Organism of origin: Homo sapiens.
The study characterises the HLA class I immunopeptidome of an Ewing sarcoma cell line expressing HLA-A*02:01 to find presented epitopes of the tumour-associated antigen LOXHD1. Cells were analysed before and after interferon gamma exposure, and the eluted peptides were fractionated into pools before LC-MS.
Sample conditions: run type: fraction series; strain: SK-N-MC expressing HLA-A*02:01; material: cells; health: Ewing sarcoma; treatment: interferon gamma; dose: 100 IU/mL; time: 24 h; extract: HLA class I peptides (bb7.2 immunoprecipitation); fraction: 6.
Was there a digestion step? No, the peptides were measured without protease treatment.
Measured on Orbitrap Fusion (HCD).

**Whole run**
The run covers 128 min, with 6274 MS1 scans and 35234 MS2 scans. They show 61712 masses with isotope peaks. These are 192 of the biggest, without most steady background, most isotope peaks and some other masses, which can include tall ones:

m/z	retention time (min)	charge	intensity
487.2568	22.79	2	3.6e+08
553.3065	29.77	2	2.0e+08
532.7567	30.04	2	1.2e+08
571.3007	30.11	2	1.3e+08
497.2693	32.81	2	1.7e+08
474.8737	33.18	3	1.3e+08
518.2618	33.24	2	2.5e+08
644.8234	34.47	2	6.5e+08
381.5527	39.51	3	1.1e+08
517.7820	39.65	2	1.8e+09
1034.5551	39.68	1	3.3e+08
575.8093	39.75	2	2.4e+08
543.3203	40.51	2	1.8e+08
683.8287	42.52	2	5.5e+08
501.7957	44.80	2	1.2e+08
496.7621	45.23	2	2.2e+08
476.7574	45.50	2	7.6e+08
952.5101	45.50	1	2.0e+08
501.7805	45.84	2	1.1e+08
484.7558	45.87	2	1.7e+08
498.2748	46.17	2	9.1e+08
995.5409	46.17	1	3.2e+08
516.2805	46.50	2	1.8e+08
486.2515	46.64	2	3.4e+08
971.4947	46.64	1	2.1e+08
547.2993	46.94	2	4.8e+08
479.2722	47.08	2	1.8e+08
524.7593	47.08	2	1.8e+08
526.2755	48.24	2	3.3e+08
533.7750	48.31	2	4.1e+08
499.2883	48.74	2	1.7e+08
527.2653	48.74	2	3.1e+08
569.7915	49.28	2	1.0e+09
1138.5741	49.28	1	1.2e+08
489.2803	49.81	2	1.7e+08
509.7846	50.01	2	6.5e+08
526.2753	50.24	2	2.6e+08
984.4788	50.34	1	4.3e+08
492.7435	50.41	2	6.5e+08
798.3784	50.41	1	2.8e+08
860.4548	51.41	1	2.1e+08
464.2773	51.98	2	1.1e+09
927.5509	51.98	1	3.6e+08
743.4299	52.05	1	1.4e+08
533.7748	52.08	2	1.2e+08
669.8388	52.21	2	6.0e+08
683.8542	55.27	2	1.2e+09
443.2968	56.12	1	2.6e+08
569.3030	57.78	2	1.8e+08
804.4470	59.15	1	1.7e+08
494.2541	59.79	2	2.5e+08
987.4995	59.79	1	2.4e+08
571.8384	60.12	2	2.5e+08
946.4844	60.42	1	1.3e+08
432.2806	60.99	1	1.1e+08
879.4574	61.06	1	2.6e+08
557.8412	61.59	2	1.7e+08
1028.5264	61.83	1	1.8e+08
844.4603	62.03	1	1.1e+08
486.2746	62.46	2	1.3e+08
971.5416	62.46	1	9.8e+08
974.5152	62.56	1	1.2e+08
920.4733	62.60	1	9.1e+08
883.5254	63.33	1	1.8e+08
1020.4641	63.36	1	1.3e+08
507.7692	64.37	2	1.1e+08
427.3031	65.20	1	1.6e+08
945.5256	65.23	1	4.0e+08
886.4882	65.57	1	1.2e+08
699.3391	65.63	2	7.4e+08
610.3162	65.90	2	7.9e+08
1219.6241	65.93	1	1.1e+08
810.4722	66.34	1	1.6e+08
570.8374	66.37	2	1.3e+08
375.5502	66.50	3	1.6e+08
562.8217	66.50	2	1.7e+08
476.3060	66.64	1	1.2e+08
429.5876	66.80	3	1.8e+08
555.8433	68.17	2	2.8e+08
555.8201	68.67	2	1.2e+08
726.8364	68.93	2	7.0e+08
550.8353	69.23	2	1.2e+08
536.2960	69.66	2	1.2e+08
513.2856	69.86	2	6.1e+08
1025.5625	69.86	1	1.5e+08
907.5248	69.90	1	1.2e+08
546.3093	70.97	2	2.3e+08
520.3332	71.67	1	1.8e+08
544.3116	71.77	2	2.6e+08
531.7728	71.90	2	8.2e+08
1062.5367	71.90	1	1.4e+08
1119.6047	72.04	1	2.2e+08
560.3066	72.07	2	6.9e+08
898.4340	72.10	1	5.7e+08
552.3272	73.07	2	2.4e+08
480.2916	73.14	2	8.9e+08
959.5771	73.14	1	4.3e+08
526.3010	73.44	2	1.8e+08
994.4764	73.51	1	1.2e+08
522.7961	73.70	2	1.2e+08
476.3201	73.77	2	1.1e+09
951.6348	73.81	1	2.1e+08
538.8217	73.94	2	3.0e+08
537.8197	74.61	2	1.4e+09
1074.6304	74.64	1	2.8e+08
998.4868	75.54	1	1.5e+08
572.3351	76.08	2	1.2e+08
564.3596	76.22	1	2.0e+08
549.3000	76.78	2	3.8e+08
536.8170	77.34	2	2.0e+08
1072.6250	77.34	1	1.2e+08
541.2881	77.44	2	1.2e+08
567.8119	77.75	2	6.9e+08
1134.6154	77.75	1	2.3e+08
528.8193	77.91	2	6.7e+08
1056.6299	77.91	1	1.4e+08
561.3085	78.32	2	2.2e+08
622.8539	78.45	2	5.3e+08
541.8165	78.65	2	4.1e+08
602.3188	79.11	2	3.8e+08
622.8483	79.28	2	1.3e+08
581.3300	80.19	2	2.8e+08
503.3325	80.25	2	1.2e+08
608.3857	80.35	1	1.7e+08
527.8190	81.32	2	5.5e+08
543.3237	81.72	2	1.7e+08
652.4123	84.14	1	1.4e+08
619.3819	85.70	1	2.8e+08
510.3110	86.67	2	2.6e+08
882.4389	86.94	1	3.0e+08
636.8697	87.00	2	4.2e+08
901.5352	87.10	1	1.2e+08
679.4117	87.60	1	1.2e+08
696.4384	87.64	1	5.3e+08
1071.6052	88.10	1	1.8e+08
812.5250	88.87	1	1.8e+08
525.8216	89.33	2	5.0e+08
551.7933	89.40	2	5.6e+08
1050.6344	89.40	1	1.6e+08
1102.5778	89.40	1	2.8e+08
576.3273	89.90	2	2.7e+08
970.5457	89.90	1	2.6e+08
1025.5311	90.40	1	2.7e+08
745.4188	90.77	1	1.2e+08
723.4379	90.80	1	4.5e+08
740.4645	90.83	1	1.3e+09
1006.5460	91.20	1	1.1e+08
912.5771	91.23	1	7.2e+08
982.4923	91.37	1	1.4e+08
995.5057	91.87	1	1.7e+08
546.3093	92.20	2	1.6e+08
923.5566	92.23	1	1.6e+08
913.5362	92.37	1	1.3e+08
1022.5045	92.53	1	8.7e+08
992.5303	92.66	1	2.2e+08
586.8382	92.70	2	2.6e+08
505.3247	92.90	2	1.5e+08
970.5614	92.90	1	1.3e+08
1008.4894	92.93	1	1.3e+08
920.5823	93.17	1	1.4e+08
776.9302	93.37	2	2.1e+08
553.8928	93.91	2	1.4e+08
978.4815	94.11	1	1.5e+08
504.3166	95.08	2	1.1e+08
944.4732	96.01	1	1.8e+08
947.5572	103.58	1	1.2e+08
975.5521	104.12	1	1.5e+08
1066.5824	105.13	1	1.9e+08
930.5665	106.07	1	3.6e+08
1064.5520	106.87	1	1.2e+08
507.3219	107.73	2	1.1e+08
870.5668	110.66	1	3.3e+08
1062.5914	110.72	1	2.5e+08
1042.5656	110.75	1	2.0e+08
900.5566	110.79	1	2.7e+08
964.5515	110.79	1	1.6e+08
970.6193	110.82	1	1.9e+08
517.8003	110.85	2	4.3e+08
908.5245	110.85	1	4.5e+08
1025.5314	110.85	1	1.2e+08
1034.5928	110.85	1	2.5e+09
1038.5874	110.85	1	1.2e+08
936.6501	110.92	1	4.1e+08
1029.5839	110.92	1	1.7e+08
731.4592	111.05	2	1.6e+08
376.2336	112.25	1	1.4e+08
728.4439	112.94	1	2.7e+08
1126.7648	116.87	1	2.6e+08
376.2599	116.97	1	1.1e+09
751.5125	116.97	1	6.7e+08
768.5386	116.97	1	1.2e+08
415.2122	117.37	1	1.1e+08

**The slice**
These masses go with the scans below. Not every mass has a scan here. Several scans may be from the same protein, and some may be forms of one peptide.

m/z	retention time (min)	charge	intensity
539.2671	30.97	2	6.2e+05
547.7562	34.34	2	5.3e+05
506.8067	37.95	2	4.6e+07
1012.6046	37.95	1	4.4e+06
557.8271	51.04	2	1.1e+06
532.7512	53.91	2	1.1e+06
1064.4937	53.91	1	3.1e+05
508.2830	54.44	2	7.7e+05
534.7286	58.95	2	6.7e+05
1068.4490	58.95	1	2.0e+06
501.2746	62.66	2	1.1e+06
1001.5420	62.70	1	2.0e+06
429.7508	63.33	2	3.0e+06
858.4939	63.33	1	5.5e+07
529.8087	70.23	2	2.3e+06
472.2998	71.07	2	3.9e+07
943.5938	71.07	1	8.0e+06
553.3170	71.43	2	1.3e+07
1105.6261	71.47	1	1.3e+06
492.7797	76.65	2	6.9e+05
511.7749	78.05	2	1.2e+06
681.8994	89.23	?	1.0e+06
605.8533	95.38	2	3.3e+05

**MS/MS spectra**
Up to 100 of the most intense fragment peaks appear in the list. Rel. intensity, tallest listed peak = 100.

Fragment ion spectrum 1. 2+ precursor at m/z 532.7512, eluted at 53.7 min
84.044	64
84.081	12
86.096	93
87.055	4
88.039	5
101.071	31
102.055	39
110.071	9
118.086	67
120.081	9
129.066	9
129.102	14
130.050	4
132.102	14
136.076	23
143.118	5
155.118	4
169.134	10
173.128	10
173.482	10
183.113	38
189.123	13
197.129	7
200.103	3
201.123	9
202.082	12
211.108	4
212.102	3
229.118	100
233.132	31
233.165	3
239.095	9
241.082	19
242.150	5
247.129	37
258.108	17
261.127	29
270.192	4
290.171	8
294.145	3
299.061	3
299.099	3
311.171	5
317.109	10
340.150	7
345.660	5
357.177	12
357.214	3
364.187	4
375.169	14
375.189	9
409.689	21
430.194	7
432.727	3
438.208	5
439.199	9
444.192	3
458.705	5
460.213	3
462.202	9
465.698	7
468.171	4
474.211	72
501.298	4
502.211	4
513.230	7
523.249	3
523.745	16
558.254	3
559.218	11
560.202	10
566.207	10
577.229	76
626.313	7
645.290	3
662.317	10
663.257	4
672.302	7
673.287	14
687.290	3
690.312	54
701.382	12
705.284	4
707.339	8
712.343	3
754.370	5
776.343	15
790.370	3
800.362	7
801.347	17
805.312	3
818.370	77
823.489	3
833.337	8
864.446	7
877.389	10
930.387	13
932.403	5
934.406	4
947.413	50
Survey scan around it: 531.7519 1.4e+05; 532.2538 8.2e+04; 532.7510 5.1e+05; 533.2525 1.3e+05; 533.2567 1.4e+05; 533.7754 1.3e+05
Proposed peptide: M(ox)LNSDIQEV (0.99)
Source protein: Retroelement silencing factor 1 (RESF1, Q9HCM1)
Fragment annotation: {"229.118": "y2-H2O", "86.096": "imm L/I", "818.370": "b7", "577.229": "b5", "118.086": "y1", "84.044": "imm E-H2O", "690.312": "b6", "947.413": "b8", "102.055": "imm E", "247.129": "y2", "233.132": "a2", "101.071": "imm Q", "261.127": "b2", "801.347": "b7-NH3", "258.108": "int. QE", "523.745": "precursor-H2O 2+", "375.169": "b3", "673.287": "b6-NH3", "930.387": "b8-NH3", "202.082": "int. NS", "357.177": "y3-H2O", "559.218": "b5-H2O", "662.317": "a6", "317.109": "int. NSD", "560.202": "b5-NH3", "462.202": "b4", "375.189": "y3", "800.362": "b7-H2O", "672.302": "b6-H2O", "197.129": "b2-CH4SO", "430.194": "int. LNSD", "513.230": "b5-CH4SO", "626.313": "b6-CH4SO", "242.150": "int. IQ", "754.370": "b7-CH4SO", "88.039": "imm D", "311.171": "b3-CH4SO", "87.055": "imm N", "299.099": "int. NSD-H2O", "444.192": "b4-H2O"}

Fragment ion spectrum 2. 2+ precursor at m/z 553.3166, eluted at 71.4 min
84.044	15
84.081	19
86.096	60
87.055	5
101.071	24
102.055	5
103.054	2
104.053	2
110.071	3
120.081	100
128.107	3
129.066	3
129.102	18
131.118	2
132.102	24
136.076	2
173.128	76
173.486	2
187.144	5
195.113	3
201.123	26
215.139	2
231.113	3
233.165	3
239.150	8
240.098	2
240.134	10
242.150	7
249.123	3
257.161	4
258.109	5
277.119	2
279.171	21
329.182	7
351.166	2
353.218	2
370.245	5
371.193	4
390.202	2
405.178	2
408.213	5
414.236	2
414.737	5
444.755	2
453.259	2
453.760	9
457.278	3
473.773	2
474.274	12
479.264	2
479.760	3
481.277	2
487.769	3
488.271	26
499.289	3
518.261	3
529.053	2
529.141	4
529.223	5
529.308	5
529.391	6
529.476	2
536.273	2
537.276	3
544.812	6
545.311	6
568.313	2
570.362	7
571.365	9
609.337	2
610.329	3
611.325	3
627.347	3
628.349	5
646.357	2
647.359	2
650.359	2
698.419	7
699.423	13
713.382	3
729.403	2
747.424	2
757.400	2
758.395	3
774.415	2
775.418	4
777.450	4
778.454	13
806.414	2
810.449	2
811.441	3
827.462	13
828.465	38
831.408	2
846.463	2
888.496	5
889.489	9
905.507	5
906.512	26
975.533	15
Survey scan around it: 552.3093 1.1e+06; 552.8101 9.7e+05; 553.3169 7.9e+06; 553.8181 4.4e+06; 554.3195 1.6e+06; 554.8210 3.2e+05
Proposed peptide: SLQKIQEFL (0.99)
Source protein: Nesprin-1 (SYNE1, Q8NF91)
Fragment annotation: {"120.081": "imm F", "173.128": "a2", "86.096": "imm L/I", "201.123": "b2", "132.102": "y1", "101.071": "imm Q", "279.171": "y2", "84.081": "imm K-NH3", "84.044": "imm E-H2O", "827.462": "b7", "329.182": "b3", "242.150": "int. LQ", "570.362": "b5", "698.419": "b6", "102.055": "imm E", "370.245": "int. LQK", "408.213": "y3", "905.507": "y7", "258.109": "int. QE", "371.193": "int. IQE", "257.161": "int. QK", "777.450": "y6", "249.123": "int. EF-CO", "518.261": "y4-H2O", "487.769": "b8 2+", "499.289": "int. KIQE", "457.278": "b4", "453.259": "y7 2+", "240.098": "int. QE-H2O", "536.273": "y4", "414.236": "b7 2+", "390.202": "y3-H2O", "277.119": "int. EF", "405.178": "int. QEF"}

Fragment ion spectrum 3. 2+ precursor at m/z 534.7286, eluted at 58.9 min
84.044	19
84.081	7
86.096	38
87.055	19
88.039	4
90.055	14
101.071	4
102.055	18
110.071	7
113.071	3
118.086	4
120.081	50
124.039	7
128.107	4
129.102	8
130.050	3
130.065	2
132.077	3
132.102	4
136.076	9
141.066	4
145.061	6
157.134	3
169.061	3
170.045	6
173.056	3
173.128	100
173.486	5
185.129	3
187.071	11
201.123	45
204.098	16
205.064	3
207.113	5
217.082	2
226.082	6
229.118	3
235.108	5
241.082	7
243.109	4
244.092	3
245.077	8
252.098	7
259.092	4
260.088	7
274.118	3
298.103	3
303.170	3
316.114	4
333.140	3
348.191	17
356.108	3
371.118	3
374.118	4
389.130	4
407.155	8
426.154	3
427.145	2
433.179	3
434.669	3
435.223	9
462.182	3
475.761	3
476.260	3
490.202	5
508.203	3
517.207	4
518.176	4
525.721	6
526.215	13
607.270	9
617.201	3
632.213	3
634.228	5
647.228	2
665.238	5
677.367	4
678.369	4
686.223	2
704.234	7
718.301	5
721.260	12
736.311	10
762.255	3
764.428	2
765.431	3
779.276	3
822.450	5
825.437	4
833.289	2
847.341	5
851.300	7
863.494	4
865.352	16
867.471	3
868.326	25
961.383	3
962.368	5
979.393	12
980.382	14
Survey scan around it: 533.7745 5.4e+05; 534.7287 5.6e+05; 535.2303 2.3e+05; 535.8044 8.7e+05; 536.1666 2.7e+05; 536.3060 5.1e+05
Proposed peptide: SLFSGDEENA (0.99)
Source protein: Programmed cell death protein 4 (PDCD4, Q53EL6)
Fragment annotation: {"173.128": "a2", "120.081": "imm F", "201.123": "b2", "86.096": "imm L/I", "868.326": "y8", "87.055": "imm N", "84.044": "imm E-H2O", "102.055": "imm E", "348.191": "b3", "865.352": "b8", "204.098": "y2", "90.055": "y1", "526.215": "precursor-NH3 2+", "979.393": "b9", "721.260": "y7", "187.071": "y2-NH3", "736.311": "b7", "435.223": "b4", "607.270": "b6", "407.155": "int. FSGD", "245.077": "int. DE", "851.300": "y8-NH3", "241.082": "int. EE-H2O", "704.234": "y7-NH3", "260.088": "int. SGD", "525.721": "precursor-H2O 2+", "226.082": "int. EN-H2O", "145.061": "int. SG", "847.341": "b8-H2O", "962.368": "b9-NH3", "718.301": "b7-H2O", "207.113": "int. FS-CO", "634.228": "y6", "235.108": "int. FS", "389.130": "int. SGDE", "259.092": "int. EE", "316.114": "y3-NH3", "374.118": "int. DEE", "88.039": "imm D", "173.056": "int. GD", "617.201": "y6-NH3", "462.182": "y4", "356.108": "int. DEE-H2O", "961.383": "b9-H2O", "244.092": "int. EN", "333.140": "y3", "217.082": "int. DE-CO"}

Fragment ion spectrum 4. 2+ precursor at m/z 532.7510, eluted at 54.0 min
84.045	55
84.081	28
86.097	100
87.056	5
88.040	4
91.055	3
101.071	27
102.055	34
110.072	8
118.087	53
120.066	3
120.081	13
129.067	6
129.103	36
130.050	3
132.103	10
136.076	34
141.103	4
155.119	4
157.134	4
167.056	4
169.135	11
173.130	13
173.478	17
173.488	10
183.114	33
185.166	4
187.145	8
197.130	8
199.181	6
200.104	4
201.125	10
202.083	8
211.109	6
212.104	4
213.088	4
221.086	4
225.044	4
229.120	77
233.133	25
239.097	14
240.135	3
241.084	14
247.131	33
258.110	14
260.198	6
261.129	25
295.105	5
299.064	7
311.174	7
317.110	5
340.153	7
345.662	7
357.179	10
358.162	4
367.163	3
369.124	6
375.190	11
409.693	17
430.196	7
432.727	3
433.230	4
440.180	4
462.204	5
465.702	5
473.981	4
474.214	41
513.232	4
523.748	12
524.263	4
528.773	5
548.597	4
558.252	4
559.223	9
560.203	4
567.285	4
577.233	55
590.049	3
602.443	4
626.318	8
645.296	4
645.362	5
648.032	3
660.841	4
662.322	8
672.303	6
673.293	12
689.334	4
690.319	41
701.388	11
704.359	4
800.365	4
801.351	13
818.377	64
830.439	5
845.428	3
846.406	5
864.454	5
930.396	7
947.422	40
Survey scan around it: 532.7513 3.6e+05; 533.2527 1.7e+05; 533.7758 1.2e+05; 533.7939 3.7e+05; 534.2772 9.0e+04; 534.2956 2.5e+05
Same precursor as scan 1 and at about the same time. Shared peaks include that scan's b4, b5, b6, b7, b8, y1, y2 and y3.
Proposed peptide: M(ox)LNSDIQEV (0.99)
Source protein: Retroelement silencing factor 1 (RESF1, Q9HCM1)
Fragment annotation: {"86.097": "imm L/I", "229.120": "y2-H2O", "818.377": "b7", "577.233": "b5", "84.045": "imm E-H2O", "118.087": "y1", "690.319": "b6", "947.422": "b8", "102.055": "imm E", "247.131": "y2", "101.071": "imm Q", "233.133": "a2", "261.129": "b2", "258.110": "int. QE", "801.351": "b7-NH3", "673.293": "b6-NH3", "523.748": "precursor-H2O 2+", "375.190": "y3", "357.179": "y3-H2O", "559.223": "b5-H2O", "626.318": "b6-CH4SO", "202.083": "int. NS", "197.130": "b2-CH4SO", "662.322": "a6", "930.396": "b8-NH3", "430.196": "int. LNSD", "311.174": "b3-CH4SO", "672.303": "b6-H2O", "87.056": "imm N", "317.110": "int. NSD", "462.204": "b4", "560.203": "b5-NH3", "800.365": "b7-H2O", "358.162": "y3-NH3", "88.040": "imm D", "513.232": "b5-CH4SO"}

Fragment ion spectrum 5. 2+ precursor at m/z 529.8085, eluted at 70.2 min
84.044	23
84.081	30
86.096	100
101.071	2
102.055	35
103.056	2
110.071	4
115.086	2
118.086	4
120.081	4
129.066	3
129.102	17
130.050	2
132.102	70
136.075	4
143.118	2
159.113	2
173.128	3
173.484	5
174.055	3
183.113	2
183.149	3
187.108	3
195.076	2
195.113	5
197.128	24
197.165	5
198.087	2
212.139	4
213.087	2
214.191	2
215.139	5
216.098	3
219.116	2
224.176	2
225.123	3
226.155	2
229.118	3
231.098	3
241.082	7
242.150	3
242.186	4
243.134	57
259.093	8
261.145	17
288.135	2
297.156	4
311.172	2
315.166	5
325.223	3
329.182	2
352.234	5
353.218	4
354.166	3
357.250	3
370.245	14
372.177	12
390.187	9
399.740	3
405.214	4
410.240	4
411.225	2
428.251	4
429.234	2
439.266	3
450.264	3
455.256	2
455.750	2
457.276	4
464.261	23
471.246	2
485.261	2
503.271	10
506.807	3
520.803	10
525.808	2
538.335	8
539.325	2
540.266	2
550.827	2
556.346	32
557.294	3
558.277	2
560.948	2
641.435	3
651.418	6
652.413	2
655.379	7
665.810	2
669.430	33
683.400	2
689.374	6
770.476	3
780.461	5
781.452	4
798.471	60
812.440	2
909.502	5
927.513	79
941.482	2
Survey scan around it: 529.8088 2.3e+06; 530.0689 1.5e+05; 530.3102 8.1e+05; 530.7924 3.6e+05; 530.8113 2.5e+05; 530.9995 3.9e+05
Proposed peptide: KLQSVLEEI (0.99)
Source protein: Nesprin-1 (SYNE1, Q8NF91)
Fragment annotation: {"86.096": "imm L/I", "927.513": "b8", "132.102": "y1", "798.471": "b7", "243.134": "y2-H2O", "102.055": "imm E", "669.430": "b6", "556.346": "b5", "84.081": "imm K-NH3", "84.044": "imm E-H2O", "464.261": "b8 2+", "261.145": "y2", "370.245": "b3", "372.177": "y3-H2O", "503.271": "y4", "520.803": "precursor-H2O 2+", "390.187": "y3", "259.093": "int. EE", "538.335": "b5-H2O", "241.082": "int. EE-H2O", "689.374": "y6", "651.418": "b6-H2O", "909.502": "b8-H2O", "780.461": "b7-H2O", "352.234": "b3-H2O", "315.166": "int. QSV", "353.218": "b3-NH3", "297.156": "int. QSV-H2O", "242.186": "b2", "457.276": "b4", "781.452": "b7-NH3", "428.251": "int. LQSV", "242.150": "int. LQ", "770.476": "a7", "399.740": "b7 2+", "439.266": "b4-H2O", "641.435": "a6", "216.098": "int. QS", "187.108": "int. SV", "231.098": "int. EE-CO", "224.176": "b2-H2O", "103.056": "imm E iso1", "485.261": "y4-H2O", "429.234": "int. SVLE", "101.071": "imm Q", "311.172": "int. LQS-H2O", "198.087": "int. QS-H2O", "159.113": "int. SV-CO", "329.182": "int. LQS", "471.246": "int. VLEE", "455.256": "b8-H2O 2+", "455.750": "b8-NH3 2+", "214.191": "a2"}

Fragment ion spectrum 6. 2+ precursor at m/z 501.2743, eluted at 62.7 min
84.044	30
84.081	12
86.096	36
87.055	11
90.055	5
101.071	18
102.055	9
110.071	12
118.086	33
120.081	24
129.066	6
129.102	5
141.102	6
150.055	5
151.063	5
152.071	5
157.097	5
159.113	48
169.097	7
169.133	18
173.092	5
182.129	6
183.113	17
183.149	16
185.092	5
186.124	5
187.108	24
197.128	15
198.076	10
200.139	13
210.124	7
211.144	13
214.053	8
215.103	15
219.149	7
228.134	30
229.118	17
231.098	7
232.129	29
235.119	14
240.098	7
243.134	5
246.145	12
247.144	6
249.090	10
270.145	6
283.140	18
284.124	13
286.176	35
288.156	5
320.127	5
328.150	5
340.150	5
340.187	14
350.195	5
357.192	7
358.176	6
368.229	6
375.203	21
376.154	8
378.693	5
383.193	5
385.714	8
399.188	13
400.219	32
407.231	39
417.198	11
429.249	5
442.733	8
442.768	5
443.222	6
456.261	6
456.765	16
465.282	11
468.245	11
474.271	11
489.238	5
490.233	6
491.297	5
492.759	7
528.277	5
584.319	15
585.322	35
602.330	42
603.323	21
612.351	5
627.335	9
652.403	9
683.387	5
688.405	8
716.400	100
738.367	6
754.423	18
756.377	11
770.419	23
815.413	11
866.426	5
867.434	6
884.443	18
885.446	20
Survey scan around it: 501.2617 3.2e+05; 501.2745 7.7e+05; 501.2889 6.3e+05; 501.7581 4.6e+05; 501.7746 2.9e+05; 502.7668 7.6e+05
Proposed peptide: QVFVQPANV (0.99)
Source protein: Rho GTPase-activating protein 39 (ARHGAP39, Q9C0H5)
Fragment annotation: {"602.330": "b5", "118.086": "y1", "400.219": "y4", "84.044": "imm Q-NH3", "228.134": "b2", "232.129": "y2", "120.081": "imm F", "770.419": "b7", "375.203": "b3", "101.071": "a1", "283.140": "int. PAN", "584.319": "b5-H2O", "215.103": "y2-NH3", "200.139": "a2", "474.271": "b4", "87.055": "imm N", "492.759": "precursor-NH3 2+", "357.192": "b3-H2O", "210.124": "b2-H2O", "867.434": "b8-NH3", "456.261": "b4-H2O", "358.176": "b3-NH3", "383.193": "y4-NH3", "528.277": "y5"}
Likely co-fragmented peptide: TM(ox)AAFPHLV, 2+, precursor 501.76. Ions: b2 249.090, b3 320.127, y3 368.229, y4 465.282, y5 612.351, y6 683.387, y7 754.423

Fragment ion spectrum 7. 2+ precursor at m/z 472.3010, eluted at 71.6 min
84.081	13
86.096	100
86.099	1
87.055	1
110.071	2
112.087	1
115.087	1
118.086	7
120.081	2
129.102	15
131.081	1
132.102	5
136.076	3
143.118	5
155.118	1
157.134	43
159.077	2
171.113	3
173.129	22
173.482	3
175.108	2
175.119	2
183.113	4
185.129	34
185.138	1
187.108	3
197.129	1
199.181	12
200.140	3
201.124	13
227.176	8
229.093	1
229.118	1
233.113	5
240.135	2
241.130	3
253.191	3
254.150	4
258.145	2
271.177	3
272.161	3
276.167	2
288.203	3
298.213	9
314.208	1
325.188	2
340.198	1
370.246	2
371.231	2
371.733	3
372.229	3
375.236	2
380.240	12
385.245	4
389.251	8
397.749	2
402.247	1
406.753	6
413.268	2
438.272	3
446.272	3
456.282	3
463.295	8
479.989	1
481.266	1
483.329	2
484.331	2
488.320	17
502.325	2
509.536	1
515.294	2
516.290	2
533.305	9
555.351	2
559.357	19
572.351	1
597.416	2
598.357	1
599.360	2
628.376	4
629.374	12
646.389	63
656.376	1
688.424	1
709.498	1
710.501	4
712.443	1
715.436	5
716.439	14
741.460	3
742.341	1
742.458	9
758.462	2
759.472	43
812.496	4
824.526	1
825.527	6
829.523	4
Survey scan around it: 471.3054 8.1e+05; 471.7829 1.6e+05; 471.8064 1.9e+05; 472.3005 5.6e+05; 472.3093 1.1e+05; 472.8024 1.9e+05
Proposed peptide: ALLSAVTRL (0.99)
Source protein: Catenin alpha-1 (CTNNA1, P35221) (or a close relative)
Fragment annotation: {"86.096": "imm L/I", "646.389": "y6", "157.134": "a2", "759.472": "y7", "185.129": "b2", "559.357": "y5", "488.320": "y4", "199.181": "int. LL-CO", "380.240": "y7 2+", "298.213": "b3", "389.251": "y3", "227.176": "int. LL", "463.295": "precursor-H2O 2+", "406.753": "b8 2+", "132.102": "y1", "143.118": "int. AV-CO", "812.496": "b8", "628.376": "y6-H2O", "254.150": "int. LSA-H2O", "385.245": "b4", "171.113": "int. AV", "271.177": "y2-NH3", "288.203": "y2", "372.229": "y3-NH3", "741.460": "y7-H2O", "456.282": "b5", "272.161": "int. LSA", "438.272": "b5-H2O", "258.145": "int. SAV", "159.077": "int. SA", "371.231": "y7-H2O 2+", "240.135": "int. SAV-H2O", "397.749": "b8-H2O 2+", "555.351": "b6", "112.087": "imm R-NH3", "131.081": "int. SA-CO"}
Likely co-fragmented peptide: SLLGGNIRL, 2+, precursor 471.79. Ions: b2 201.124, b3 314.208, y5 572.351, y6 629.374, y7 742.458

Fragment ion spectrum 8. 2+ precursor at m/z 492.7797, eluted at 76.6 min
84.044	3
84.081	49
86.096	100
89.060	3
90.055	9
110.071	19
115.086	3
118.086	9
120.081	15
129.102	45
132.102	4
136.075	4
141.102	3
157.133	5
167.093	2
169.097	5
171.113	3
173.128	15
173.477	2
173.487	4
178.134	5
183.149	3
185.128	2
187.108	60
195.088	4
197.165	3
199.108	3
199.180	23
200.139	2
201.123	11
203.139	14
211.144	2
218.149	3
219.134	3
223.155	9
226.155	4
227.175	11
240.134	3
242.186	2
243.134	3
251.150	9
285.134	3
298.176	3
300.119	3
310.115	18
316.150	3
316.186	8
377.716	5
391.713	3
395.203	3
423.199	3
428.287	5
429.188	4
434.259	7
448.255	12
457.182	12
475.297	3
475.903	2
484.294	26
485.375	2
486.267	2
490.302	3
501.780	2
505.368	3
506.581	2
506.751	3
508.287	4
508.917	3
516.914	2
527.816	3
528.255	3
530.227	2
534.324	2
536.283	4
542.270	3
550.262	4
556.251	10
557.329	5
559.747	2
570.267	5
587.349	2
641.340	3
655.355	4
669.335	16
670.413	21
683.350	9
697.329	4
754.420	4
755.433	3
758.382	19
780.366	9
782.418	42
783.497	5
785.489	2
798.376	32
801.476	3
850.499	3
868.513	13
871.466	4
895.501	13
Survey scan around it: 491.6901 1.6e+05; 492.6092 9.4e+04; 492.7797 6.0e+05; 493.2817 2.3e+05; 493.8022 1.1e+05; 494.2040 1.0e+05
Proposed peptide: LLDGHFVLA (0.99)
Source protein: Cell cycle checkpoint control protein RAD9A (RAD9A, Q99638)
Fragment annotation: {"86.096": "imm L/I", "782.418": "b7", "199.180": "a2", "110.071": "imm H", "758.382": "y7", "310.115": "int. DGH", "120.081": "imm F", "203.139": "y2", "895.501": "b8", "448.255": "b8 2+", "457.182": "int. DGHF", "227.175": "b2", "683.350": "b6", "90.055": "y1", "536.283": "b5", "871.466": "y8", "655.355": "a6", "508.287": "a5", "754.420": "a7", "391.713": "b7 2+", "423.199": "int. LDGH", "185.128": "y2-H2O"}

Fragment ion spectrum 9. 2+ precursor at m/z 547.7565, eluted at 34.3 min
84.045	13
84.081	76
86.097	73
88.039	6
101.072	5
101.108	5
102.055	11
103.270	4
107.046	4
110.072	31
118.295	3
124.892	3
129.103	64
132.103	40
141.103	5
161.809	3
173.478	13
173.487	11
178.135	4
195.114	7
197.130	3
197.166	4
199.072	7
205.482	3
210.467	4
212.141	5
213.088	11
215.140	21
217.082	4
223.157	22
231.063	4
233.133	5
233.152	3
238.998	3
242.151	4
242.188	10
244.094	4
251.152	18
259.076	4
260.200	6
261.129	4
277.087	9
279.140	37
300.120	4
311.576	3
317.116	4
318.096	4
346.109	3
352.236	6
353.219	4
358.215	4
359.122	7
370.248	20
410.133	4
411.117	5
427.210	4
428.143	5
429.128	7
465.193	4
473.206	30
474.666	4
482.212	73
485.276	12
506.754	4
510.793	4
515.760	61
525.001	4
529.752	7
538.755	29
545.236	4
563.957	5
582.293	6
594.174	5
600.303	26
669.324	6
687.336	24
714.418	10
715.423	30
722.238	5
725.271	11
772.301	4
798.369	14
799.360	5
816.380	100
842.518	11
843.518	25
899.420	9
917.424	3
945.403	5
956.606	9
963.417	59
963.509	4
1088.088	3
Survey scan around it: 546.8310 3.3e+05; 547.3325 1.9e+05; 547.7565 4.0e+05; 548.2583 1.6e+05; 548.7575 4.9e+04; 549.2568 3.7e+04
Proposed peptide: KLQDDSEM(ox)L (0.99)
Source protein: Nibrin (NBN, O60934)
Fragment annotation: {"816.380": "b7", "84.081": "imm K-NH3", "86.097": "imm L/I", "482.212": "b8 2+", "515.760": "precursor-CH4SO 2+", "963.417": "b8", "132.103": "y1", "279.140": "y2", "473.206": "b8-H2O 2+", "538.755": "precursor-H2O 2+", "600.303": "b5", "687.336": "b6", "215.140": "y2-CH4SO", "370.248": "b3", "798.369": "b7-H2O", "84.045": "imm E-H2O", "485.276": "b4", "102.055": "imm E", "725.271": "y6", "242.188": "b2", "277.087": "int. EM(ox)", "899.420": "b8-CH4SO", "199.072": "int. SE-H2O", "359.122": "int. QDD", "669.324": "b6-H2O", "88.039": "imm D", "352.236": "b3-H2O", "582.293": "b5-H2O", "799.360": "b7-NH3", "101.072": "imm Q", "945.403": "b8-H2O", "101.108": "a1", "259.076": "int. EM(ox)-H2O", "217.082": "int. SE", "242.151": "int. LQ", "261.129": "y2-H2O", "318.096": "int. DDS", "353.219": "b3-NH3", "244.094": "int. QD", "231.063": "int. DD"}

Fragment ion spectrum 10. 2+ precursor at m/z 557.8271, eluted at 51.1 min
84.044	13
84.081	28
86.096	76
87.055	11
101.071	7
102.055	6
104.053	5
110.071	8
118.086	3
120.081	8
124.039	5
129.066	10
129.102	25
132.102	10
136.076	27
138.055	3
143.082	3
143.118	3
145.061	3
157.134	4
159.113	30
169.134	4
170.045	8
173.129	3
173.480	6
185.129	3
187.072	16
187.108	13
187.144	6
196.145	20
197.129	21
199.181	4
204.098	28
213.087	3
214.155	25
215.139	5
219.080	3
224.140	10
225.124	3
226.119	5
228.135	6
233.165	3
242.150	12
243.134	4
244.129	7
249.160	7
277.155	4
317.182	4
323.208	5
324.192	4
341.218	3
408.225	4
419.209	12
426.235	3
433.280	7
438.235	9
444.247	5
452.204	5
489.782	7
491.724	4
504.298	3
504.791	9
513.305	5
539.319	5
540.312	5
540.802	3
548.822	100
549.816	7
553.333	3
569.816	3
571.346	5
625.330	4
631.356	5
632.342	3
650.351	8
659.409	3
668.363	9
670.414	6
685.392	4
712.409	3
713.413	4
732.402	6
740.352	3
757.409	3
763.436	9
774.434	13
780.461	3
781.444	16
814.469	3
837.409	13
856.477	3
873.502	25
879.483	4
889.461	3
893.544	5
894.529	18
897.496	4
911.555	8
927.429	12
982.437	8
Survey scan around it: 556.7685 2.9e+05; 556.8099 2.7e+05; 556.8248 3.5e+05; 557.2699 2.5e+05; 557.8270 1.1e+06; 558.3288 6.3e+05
Proposed peptide: QIVDKTIINA (0.99)
Source protein: Calcineurin subunit B type 1 (PPP3R1, P63098)
Fragment annotation: {"548.822": "precursor-H2O 2+", "86.096": "imm L/I", "204.098": "y2", "84.081": "imm K-NH3", "873.502": "y8", "214.155": "a2", "197.129": "int. TI-H2O", "894.529": "b8-NH3", "781.444": "b7-NH3", "187.072": "y2-NH3", "84.044": "imm Q-NH3", "774.434": "y7", "242.150": "b2", "87.055": "imm N", "224.140": "b2-H2O", "438.235": "b4-H2O", "668.363": "b6-NH3", "504.791": "b9-NH3 2+", "911.555": "b8", "101.071": "a1", "244.129": "int. DK", "187.144": "int. TI-CO", "228.135": "int. IN", "323.208": "b3-H2O", "444.247": "int. VDKT", "893.544": "b8-H2O", "513.305": "b9 2+", "215.139": "int. TI", "317.182": "y3", "685.392": "b6", "324.192": "b3-NH3", "856.477": "y8-NH3", "341.218": "b3", "757.409": "y7-NH3", "225.124": "b2-NH3", "659.409": "y6", "780.461": "b7-H2O", "504.298": "b9-H2O 2+"}

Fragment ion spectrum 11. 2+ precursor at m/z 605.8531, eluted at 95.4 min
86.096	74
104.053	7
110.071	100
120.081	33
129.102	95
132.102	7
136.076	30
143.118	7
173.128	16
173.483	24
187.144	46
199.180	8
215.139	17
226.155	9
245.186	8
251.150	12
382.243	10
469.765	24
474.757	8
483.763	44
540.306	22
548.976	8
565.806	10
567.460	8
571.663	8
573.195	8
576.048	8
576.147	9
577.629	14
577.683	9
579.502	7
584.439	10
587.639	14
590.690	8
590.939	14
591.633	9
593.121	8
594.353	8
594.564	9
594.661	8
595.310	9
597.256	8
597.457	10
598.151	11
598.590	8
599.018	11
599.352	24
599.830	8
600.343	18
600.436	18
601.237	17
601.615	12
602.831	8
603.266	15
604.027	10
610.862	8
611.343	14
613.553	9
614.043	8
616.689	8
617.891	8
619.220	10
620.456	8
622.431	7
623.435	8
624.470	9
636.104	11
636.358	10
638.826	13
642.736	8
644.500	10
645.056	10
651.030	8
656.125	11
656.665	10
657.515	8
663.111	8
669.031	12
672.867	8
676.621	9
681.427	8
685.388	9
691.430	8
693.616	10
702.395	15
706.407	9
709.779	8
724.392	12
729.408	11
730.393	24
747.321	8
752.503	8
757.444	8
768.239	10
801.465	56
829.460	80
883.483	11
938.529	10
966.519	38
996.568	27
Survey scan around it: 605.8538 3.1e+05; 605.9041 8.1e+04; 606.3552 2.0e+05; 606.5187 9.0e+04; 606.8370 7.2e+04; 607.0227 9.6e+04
Proposed peptide: TLLDRMVHLL (0.99)
Source protein: Negative elongation factor C/D (NELFCD, Q8IXH7)
Fragment annotation: {"110.071": "imm H", "829.460": "b7", "86.096": "imm L/I", "801.465": "a7", "187.144": "a2", "483.763": "b8 2+", "966.519": "b8", "996.568": "y8", "730.393": "b6", "599.352": "b5", "540.306": "b9 2+", "215.139": "b2", "702.395": "a6", "883.483": "y7", "938.529": "a8", "382.243": "y3", "245.186": "y2", "474.757": "b8-H2O 2+", "132.102": "y1", "104.053": "imm M"}

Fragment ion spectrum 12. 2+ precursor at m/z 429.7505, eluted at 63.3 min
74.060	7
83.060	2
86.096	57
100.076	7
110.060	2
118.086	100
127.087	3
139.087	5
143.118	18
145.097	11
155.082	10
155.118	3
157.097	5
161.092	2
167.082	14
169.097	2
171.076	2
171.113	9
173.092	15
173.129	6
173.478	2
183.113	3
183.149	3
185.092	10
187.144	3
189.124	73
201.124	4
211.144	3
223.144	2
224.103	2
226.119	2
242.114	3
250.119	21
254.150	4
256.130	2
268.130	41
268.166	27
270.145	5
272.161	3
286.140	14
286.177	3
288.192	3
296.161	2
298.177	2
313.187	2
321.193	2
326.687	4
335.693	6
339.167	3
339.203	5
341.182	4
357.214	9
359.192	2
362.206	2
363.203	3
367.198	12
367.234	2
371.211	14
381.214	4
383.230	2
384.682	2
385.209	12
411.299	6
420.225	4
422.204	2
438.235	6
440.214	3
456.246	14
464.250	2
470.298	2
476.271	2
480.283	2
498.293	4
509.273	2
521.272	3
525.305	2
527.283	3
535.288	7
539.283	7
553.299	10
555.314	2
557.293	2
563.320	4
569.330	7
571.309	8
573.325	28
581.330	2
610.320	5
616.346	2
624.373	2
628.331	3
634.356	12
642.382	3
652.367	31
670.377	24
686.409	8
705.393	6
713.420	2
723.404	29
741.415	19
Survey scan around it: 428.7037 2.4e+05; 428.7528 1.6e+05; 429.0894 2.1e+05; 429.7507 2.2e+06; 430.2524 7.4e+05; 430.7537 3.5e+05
Proposed peptide: ATLPSTVAV (0.99)
Source protein: Nuclear pore complex protein Nup214 (NUP214, P35658)
Fragment annotation: {"118.086": "y1", "189.124": "y2", "86.096": "imm L/I", "268.130": "int. PST-H2O", "652.367": "b7-H2O", "723.404": "b8-H2O", "573.325": "y6", "268.166": "b3-H2O", "670.377": "b7", "741.415": "b8", "173.092": "b2", "456.246": "int. PSTVA", "286.140": "int. PST", "167.082": "int. PS-H2O", "385.209": "int. PSTV", "145.097": "a2", "185.092": "int. PS", "155.082": "b2-H2O", "553.299": "b6-H2O", "171.113": "y2-H2O", "571.309": "b6", "686.409": "y7", "74.060": "imm T", "100.076": "y1-H2O", "173.129": "int. TV-CO", "157.097": "int. PS-CO", "201.124": "int. TV", "254.150": "int. TVA-H2O", "642.382": "a7", "272.161": "int. TVA", "286.177": "b3", "211.144": "int. LP", "183.149": "int. LP-CO", "183.113": "int. TV-H2O", "288.192": "y3", "383.230": "b4", "555.314": "y6-H2O", "713.420": "a8", "359.192": "int. STVA", "476.271": "y5", "298.177": "int. LPS"}

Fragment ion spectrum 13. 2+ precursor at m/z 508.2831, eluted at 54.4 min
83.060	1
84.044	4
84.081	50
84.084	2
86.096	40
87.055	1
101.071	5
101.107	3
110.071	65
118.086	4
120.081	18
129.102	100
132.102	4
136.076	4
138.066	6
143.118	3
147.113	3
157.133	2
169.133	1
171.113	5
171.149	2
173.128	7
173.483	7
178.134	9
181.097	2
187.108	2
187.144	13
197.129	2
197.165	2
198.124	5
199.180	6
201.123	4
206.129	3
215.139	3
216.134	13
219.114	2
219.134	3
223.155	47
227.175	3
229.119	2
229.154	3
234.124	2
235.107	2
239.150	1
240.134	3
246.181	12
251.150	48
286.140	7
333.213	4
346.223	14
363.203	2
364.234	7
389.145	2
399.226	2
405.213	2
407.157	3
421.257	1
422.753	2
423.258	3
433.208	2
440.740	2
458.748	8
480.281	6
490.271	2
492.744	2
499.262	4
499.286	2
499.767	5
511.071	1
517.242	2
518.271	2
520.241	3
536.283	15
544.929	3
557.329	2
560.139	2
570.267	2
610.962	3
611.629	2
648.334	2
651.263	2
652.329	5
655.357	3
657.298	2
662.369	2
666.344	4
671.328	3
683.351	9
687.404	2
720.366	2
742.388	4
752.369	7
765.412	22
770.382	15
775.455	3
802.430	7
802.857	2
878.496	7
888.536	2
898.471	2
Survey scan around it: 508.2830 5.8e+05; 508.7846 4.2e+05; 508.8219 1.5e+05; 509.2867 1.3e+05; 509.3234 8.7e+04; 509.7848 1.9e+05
Proposed peptide: HLIGDFSKV (0.99)
Source protein: M-phase inducer phosphatase 3 (CDC25C, P30307)
Fragment annotation: {"110.071": "imm H", "84.081": "imm K-NH3", "251.150": "b2", "223.155": "a2", "86.096": "imm L/I", "765.412": "y7", "120.081": "imm F", "770.382": "b7", "536.283": "b5", "346.223": "b3-H2O", "216.134": "int. SK", "246.181": "y2", "683.351": "b6", "878.496": "y8", "286.140": "int. IGD", "752.369": "b7-H2O", "364.234": "b3", "199.180": "int. LI-CO", "480.281": "y4", "652.329": "y6", "171.113": "int. IG", "499.767": "precursor-NH3 2+", "198.124": "int. SK-H2O", "118.086": "y1", "333.213": "y3", "742.388": "a7", "227.175": "int. LI", "229.154": "y2-NH3", "101.107": "imm K", "143.118": "int. IG-CO", "655.357": "a6", "407.157": "int. GDFS", "898.471": "b8", "235.107": "int. FS", "518.271": "b5-H2O", "433.208": "int. IGDF", "440.740": "b8-H2O 2+", "363.203": "int. FSK", "399.226": "int. LIGD", "421.257": "b4"}

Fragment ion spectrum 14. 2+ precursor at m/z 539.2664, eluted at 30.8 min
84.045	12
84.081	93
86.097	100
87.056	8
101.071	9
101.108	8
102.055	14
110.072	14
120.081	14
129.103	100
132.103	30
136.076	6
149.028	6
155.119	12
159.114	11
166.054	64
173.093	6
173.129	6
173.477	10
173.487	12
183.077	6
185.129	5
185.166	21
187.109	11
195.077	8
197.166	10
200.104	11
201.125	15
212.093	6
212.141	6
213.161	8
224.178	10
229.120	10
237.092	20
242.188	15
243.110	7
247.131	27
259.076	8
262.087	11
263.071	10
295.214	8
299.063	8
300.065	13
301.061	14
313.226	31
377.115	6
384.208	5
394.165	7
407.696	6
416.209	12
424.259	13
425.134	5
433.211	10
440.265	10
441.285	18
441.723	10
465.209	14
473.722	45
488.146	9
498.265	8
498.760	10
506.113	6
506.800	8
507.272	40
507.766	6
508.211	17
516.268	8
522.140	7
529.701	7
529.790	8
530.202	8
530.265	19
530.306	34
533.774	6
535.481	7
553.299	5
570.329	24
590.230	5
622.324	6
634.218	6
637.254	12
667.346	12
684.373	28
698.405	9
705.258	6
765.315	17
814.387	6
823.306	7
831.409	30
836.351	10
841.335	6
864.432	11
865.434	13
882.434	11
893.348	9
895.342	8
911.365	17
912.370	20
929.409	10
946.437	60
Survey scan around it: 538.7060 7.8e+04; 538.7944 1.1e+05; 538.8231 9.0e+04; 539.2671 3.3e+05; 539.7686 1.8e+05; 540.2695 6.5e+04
Proposed peptide: KLAQENM(ox)DL (0.99)
Source protein: Catenin alpha-1 (CTNNA1, P35221)
Fragment annotation: {"86.097": "imm L/I", "84.081": "imm K-NH3", "946.437": "b8", "473.722": "b8 2+", "507.272": "precursor-CH4SO 2+", "313.226": "b3", "831.409": "b7", "132.103": "y1", "684.373": "b6", "247.131": "y2", "570.329": "b5", "530.265": "precursor-H2O 2+", "441.285": "b4", "508.211": "y4", "765.315": "y6", "242.188": "b2", "102.055": "imm E", "465.209": "b8-NH3 2+", "424.259": "b4-NH3", "84.045": "imm E-H2O", "637.254": "y5", "667.346": "b6-NH3", "416.209": "b7 2+", "882.434": "b8-CH4SO", "224.178": "b2-H2O", "836.351": "y7", "229.120": "y2-H2O", "929.409": "b8-NH3", "101.071": "imm Q", "87.056": "imm N", "295.214": "b3-H2O", "101.108": "a1", "394.165": "y3", "377.115": "int. NM(ox)D", "814.387": "b7-NH3", "212.141": "b4-H2O 2+", "407.696": "b7-NH3 2+", "553.299": "b5-NH3"}

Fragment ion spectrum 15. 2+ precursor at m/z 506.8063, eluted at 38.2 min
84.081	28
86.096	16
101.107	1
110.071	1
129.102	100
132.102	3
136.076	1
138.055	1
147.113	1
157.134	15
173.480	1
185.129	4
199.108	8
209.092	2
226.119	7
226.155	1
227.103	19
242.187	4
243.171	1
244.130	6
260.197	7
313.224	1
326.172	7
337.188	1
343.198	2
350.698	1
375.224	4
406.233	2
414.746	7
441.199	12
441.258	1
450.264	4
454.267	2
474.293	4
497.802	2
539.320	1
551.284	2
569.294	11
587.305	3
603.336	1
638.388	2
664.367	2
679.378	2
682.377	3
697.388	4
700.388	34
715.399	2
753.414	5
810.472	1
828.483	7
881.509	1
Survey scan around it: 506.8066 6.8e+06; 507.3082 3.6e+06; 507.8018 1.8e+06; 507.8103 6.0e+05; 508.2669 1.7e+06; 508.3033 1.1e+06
Proposed peptide: ALKPEVDKL (0.99)
Source protein: Catenin alpha-1 (CTNNA1, P35221)
Fragment annotation: {"700.388": "y6", "84.081": "imm K-NH3", "86.096": "imm L/I", "157.134": "a2", "441.199": "int. PEVD", "569.294": "int. PEVDK", "828.483": "y7", "414.746": "y7 2+", "326.172": "int. PEV", "260.197": "y2", "753.414": "b7", "375.224": "y3", "474.293": "y4", "242.187": "y2-H2O", "185.129": "b2", "682.377": "y6-H2O", "132.102": "y1", "406.233": "y7-NH3 2+", "638.388": "b6", "343.198": "int. VDK", "454.267": "int. KPEV", "497.802": "precursor-H2O 2+", "101.107": "imm K", "603.336": "y5", "881.509": "b8", "350.698": "y6 2+", "441.258": "b8 2+", "313.224": "b3", "243.171": "y2-NH3", "810.472": "y7-H2O", "539.320": "b5"}

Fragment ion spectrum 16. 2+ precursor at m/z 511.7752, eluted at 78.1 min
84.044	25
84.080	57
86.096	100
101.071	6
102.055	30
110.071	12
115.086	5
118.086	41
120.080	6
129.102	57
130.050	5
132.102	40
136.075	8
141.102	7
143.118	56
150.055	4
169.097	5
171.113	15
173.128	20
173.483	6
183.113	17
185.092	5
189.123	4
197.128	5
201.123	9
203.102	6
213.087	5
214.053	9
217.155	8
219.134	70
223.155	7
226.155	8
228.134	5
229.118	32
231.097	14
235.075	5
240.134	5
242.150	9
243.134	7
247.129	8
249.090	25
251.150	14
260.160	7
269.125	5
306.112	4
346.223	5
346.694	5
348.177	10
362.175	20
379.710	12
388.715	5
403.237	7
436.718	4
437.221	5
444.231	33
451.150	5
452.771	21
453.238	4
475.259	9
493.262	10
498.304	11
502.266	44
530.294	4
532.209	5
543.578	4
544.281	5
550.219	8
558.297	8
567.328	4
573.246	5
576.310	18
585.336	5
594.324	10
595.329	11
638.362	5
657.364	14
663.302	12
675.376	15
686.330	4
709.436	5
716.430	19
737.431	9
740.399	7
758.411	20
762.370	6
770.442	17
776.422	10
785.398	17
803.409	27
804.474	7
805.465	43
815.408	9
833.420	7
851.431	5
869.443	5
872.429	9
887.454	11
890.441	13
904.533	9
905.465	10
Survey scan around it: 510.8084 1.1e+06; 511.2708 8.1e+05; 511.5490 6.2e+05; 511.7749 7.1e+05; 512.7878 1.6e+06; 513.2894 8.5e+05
Proposed peptide: TM(ox)LLTVTEV (0.99)
Source protein: Nesprin-1 (SYNE1, Q8NF91)
Fragment annotation: {"86.096": "imm L/I", "118.086": "y1", "229.118": "y2-H2O", "102.055": "imm E", "249.090": "b2", "84.044": "imm E-H2O", "758.411": "b7-H2O", "362.175": "b3", "576.310": "b5", "675.376": "b6", "657.364": "b6-H2O", "887.454": "b8-H2O", "905.465": "b8", "776.422": "b7", "348.177": "y3", "475.259": "b4", "247.129": "y2", "558.297": "b5-H2O", "185.092": "b2-CH4SO"}

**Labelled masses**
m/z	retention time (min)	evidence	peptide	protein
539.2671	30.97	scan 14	KLAQENM(ox)DL	CTNNA1
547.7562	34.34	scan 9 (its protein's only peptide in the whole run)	KLQDDSEM(ox)L	NBN (rests on one peptide)
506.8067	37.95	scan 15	ALKPEVDKL	CTNNA1
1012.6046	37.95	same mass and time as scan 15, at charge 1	ALKPEVDKL	CTNNA1
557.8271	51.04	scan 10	QIVDKTIINA	PPP3R1
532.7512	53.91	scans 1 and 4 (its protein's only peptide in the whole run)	M(ox)LNSDIQEV	RESF1 (rests on one peptide)
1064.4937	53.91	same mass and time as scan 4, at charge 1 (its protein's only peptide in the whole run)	M(ox)LNSDIQEV	RESF1 (rests on one peptide)
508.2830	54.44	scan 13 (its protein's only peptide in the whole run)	HLIGDFSKV	CDC25C (rests on one peptide)
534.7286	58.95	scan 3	SLFSGDEENA	PDCD4
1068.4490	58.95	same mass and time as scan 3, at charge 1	SLFSGDEENA	PDCD4
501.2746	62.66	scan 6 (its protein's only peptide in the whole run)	QVFVQPANV	ARHGAP39 (rests on one peptide)
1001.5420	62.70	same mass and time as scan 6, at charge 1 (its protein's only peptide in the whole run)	QVFVQPANV	ARHGAP39 (rests on one peptide)
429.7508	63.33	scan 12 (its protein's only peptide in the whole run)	ATLPSTVAV	NUP214 (rests on one peptide)
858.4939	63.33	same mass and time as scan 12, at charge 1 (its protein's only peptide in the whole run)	ATLPSTVAV	NUP214 (rests on one peptide)
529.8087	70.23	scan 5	KLQSVLEEI	SYNE1
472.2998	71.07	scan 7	ALLSAVTRL	CTNNA1 (or a close relative)
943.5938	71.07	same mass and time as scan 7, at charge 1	ALLSAVTRL	CTNNA1 (or a close relative)
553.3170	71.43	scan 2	SLQKIQEFL	SYNE1
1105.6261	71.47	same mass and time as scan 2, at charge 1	SLQKIQEFL	SYNE1
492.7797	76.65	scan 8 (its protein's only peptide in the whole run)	LLDGHFVLA	RAD9A (rests on one peptide)
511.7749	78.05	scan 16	TM(ox)LLTVTEV	SYNE1
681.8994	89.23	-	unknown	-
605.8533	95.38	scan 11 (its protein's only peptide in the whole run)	TLLDRMVHLL	NELFCD (rests on one peptide)

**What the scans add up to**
- Scans 2, 5 and 16: 3 peptides of Nesprin-1 (SYNE1, Q8NF91). These scans cover residues 3103-3111, 3215-3223 and 5813-5821 of its 8797 residues.
- Scans 7, 14 and 15: 3 peptides of Catenin alpha-1 (CTNNA1, P35221). These scans cover residues 130-138, 179-187 and 478-486 of its 906 residues. 1 of the peptides could also come from a close relative.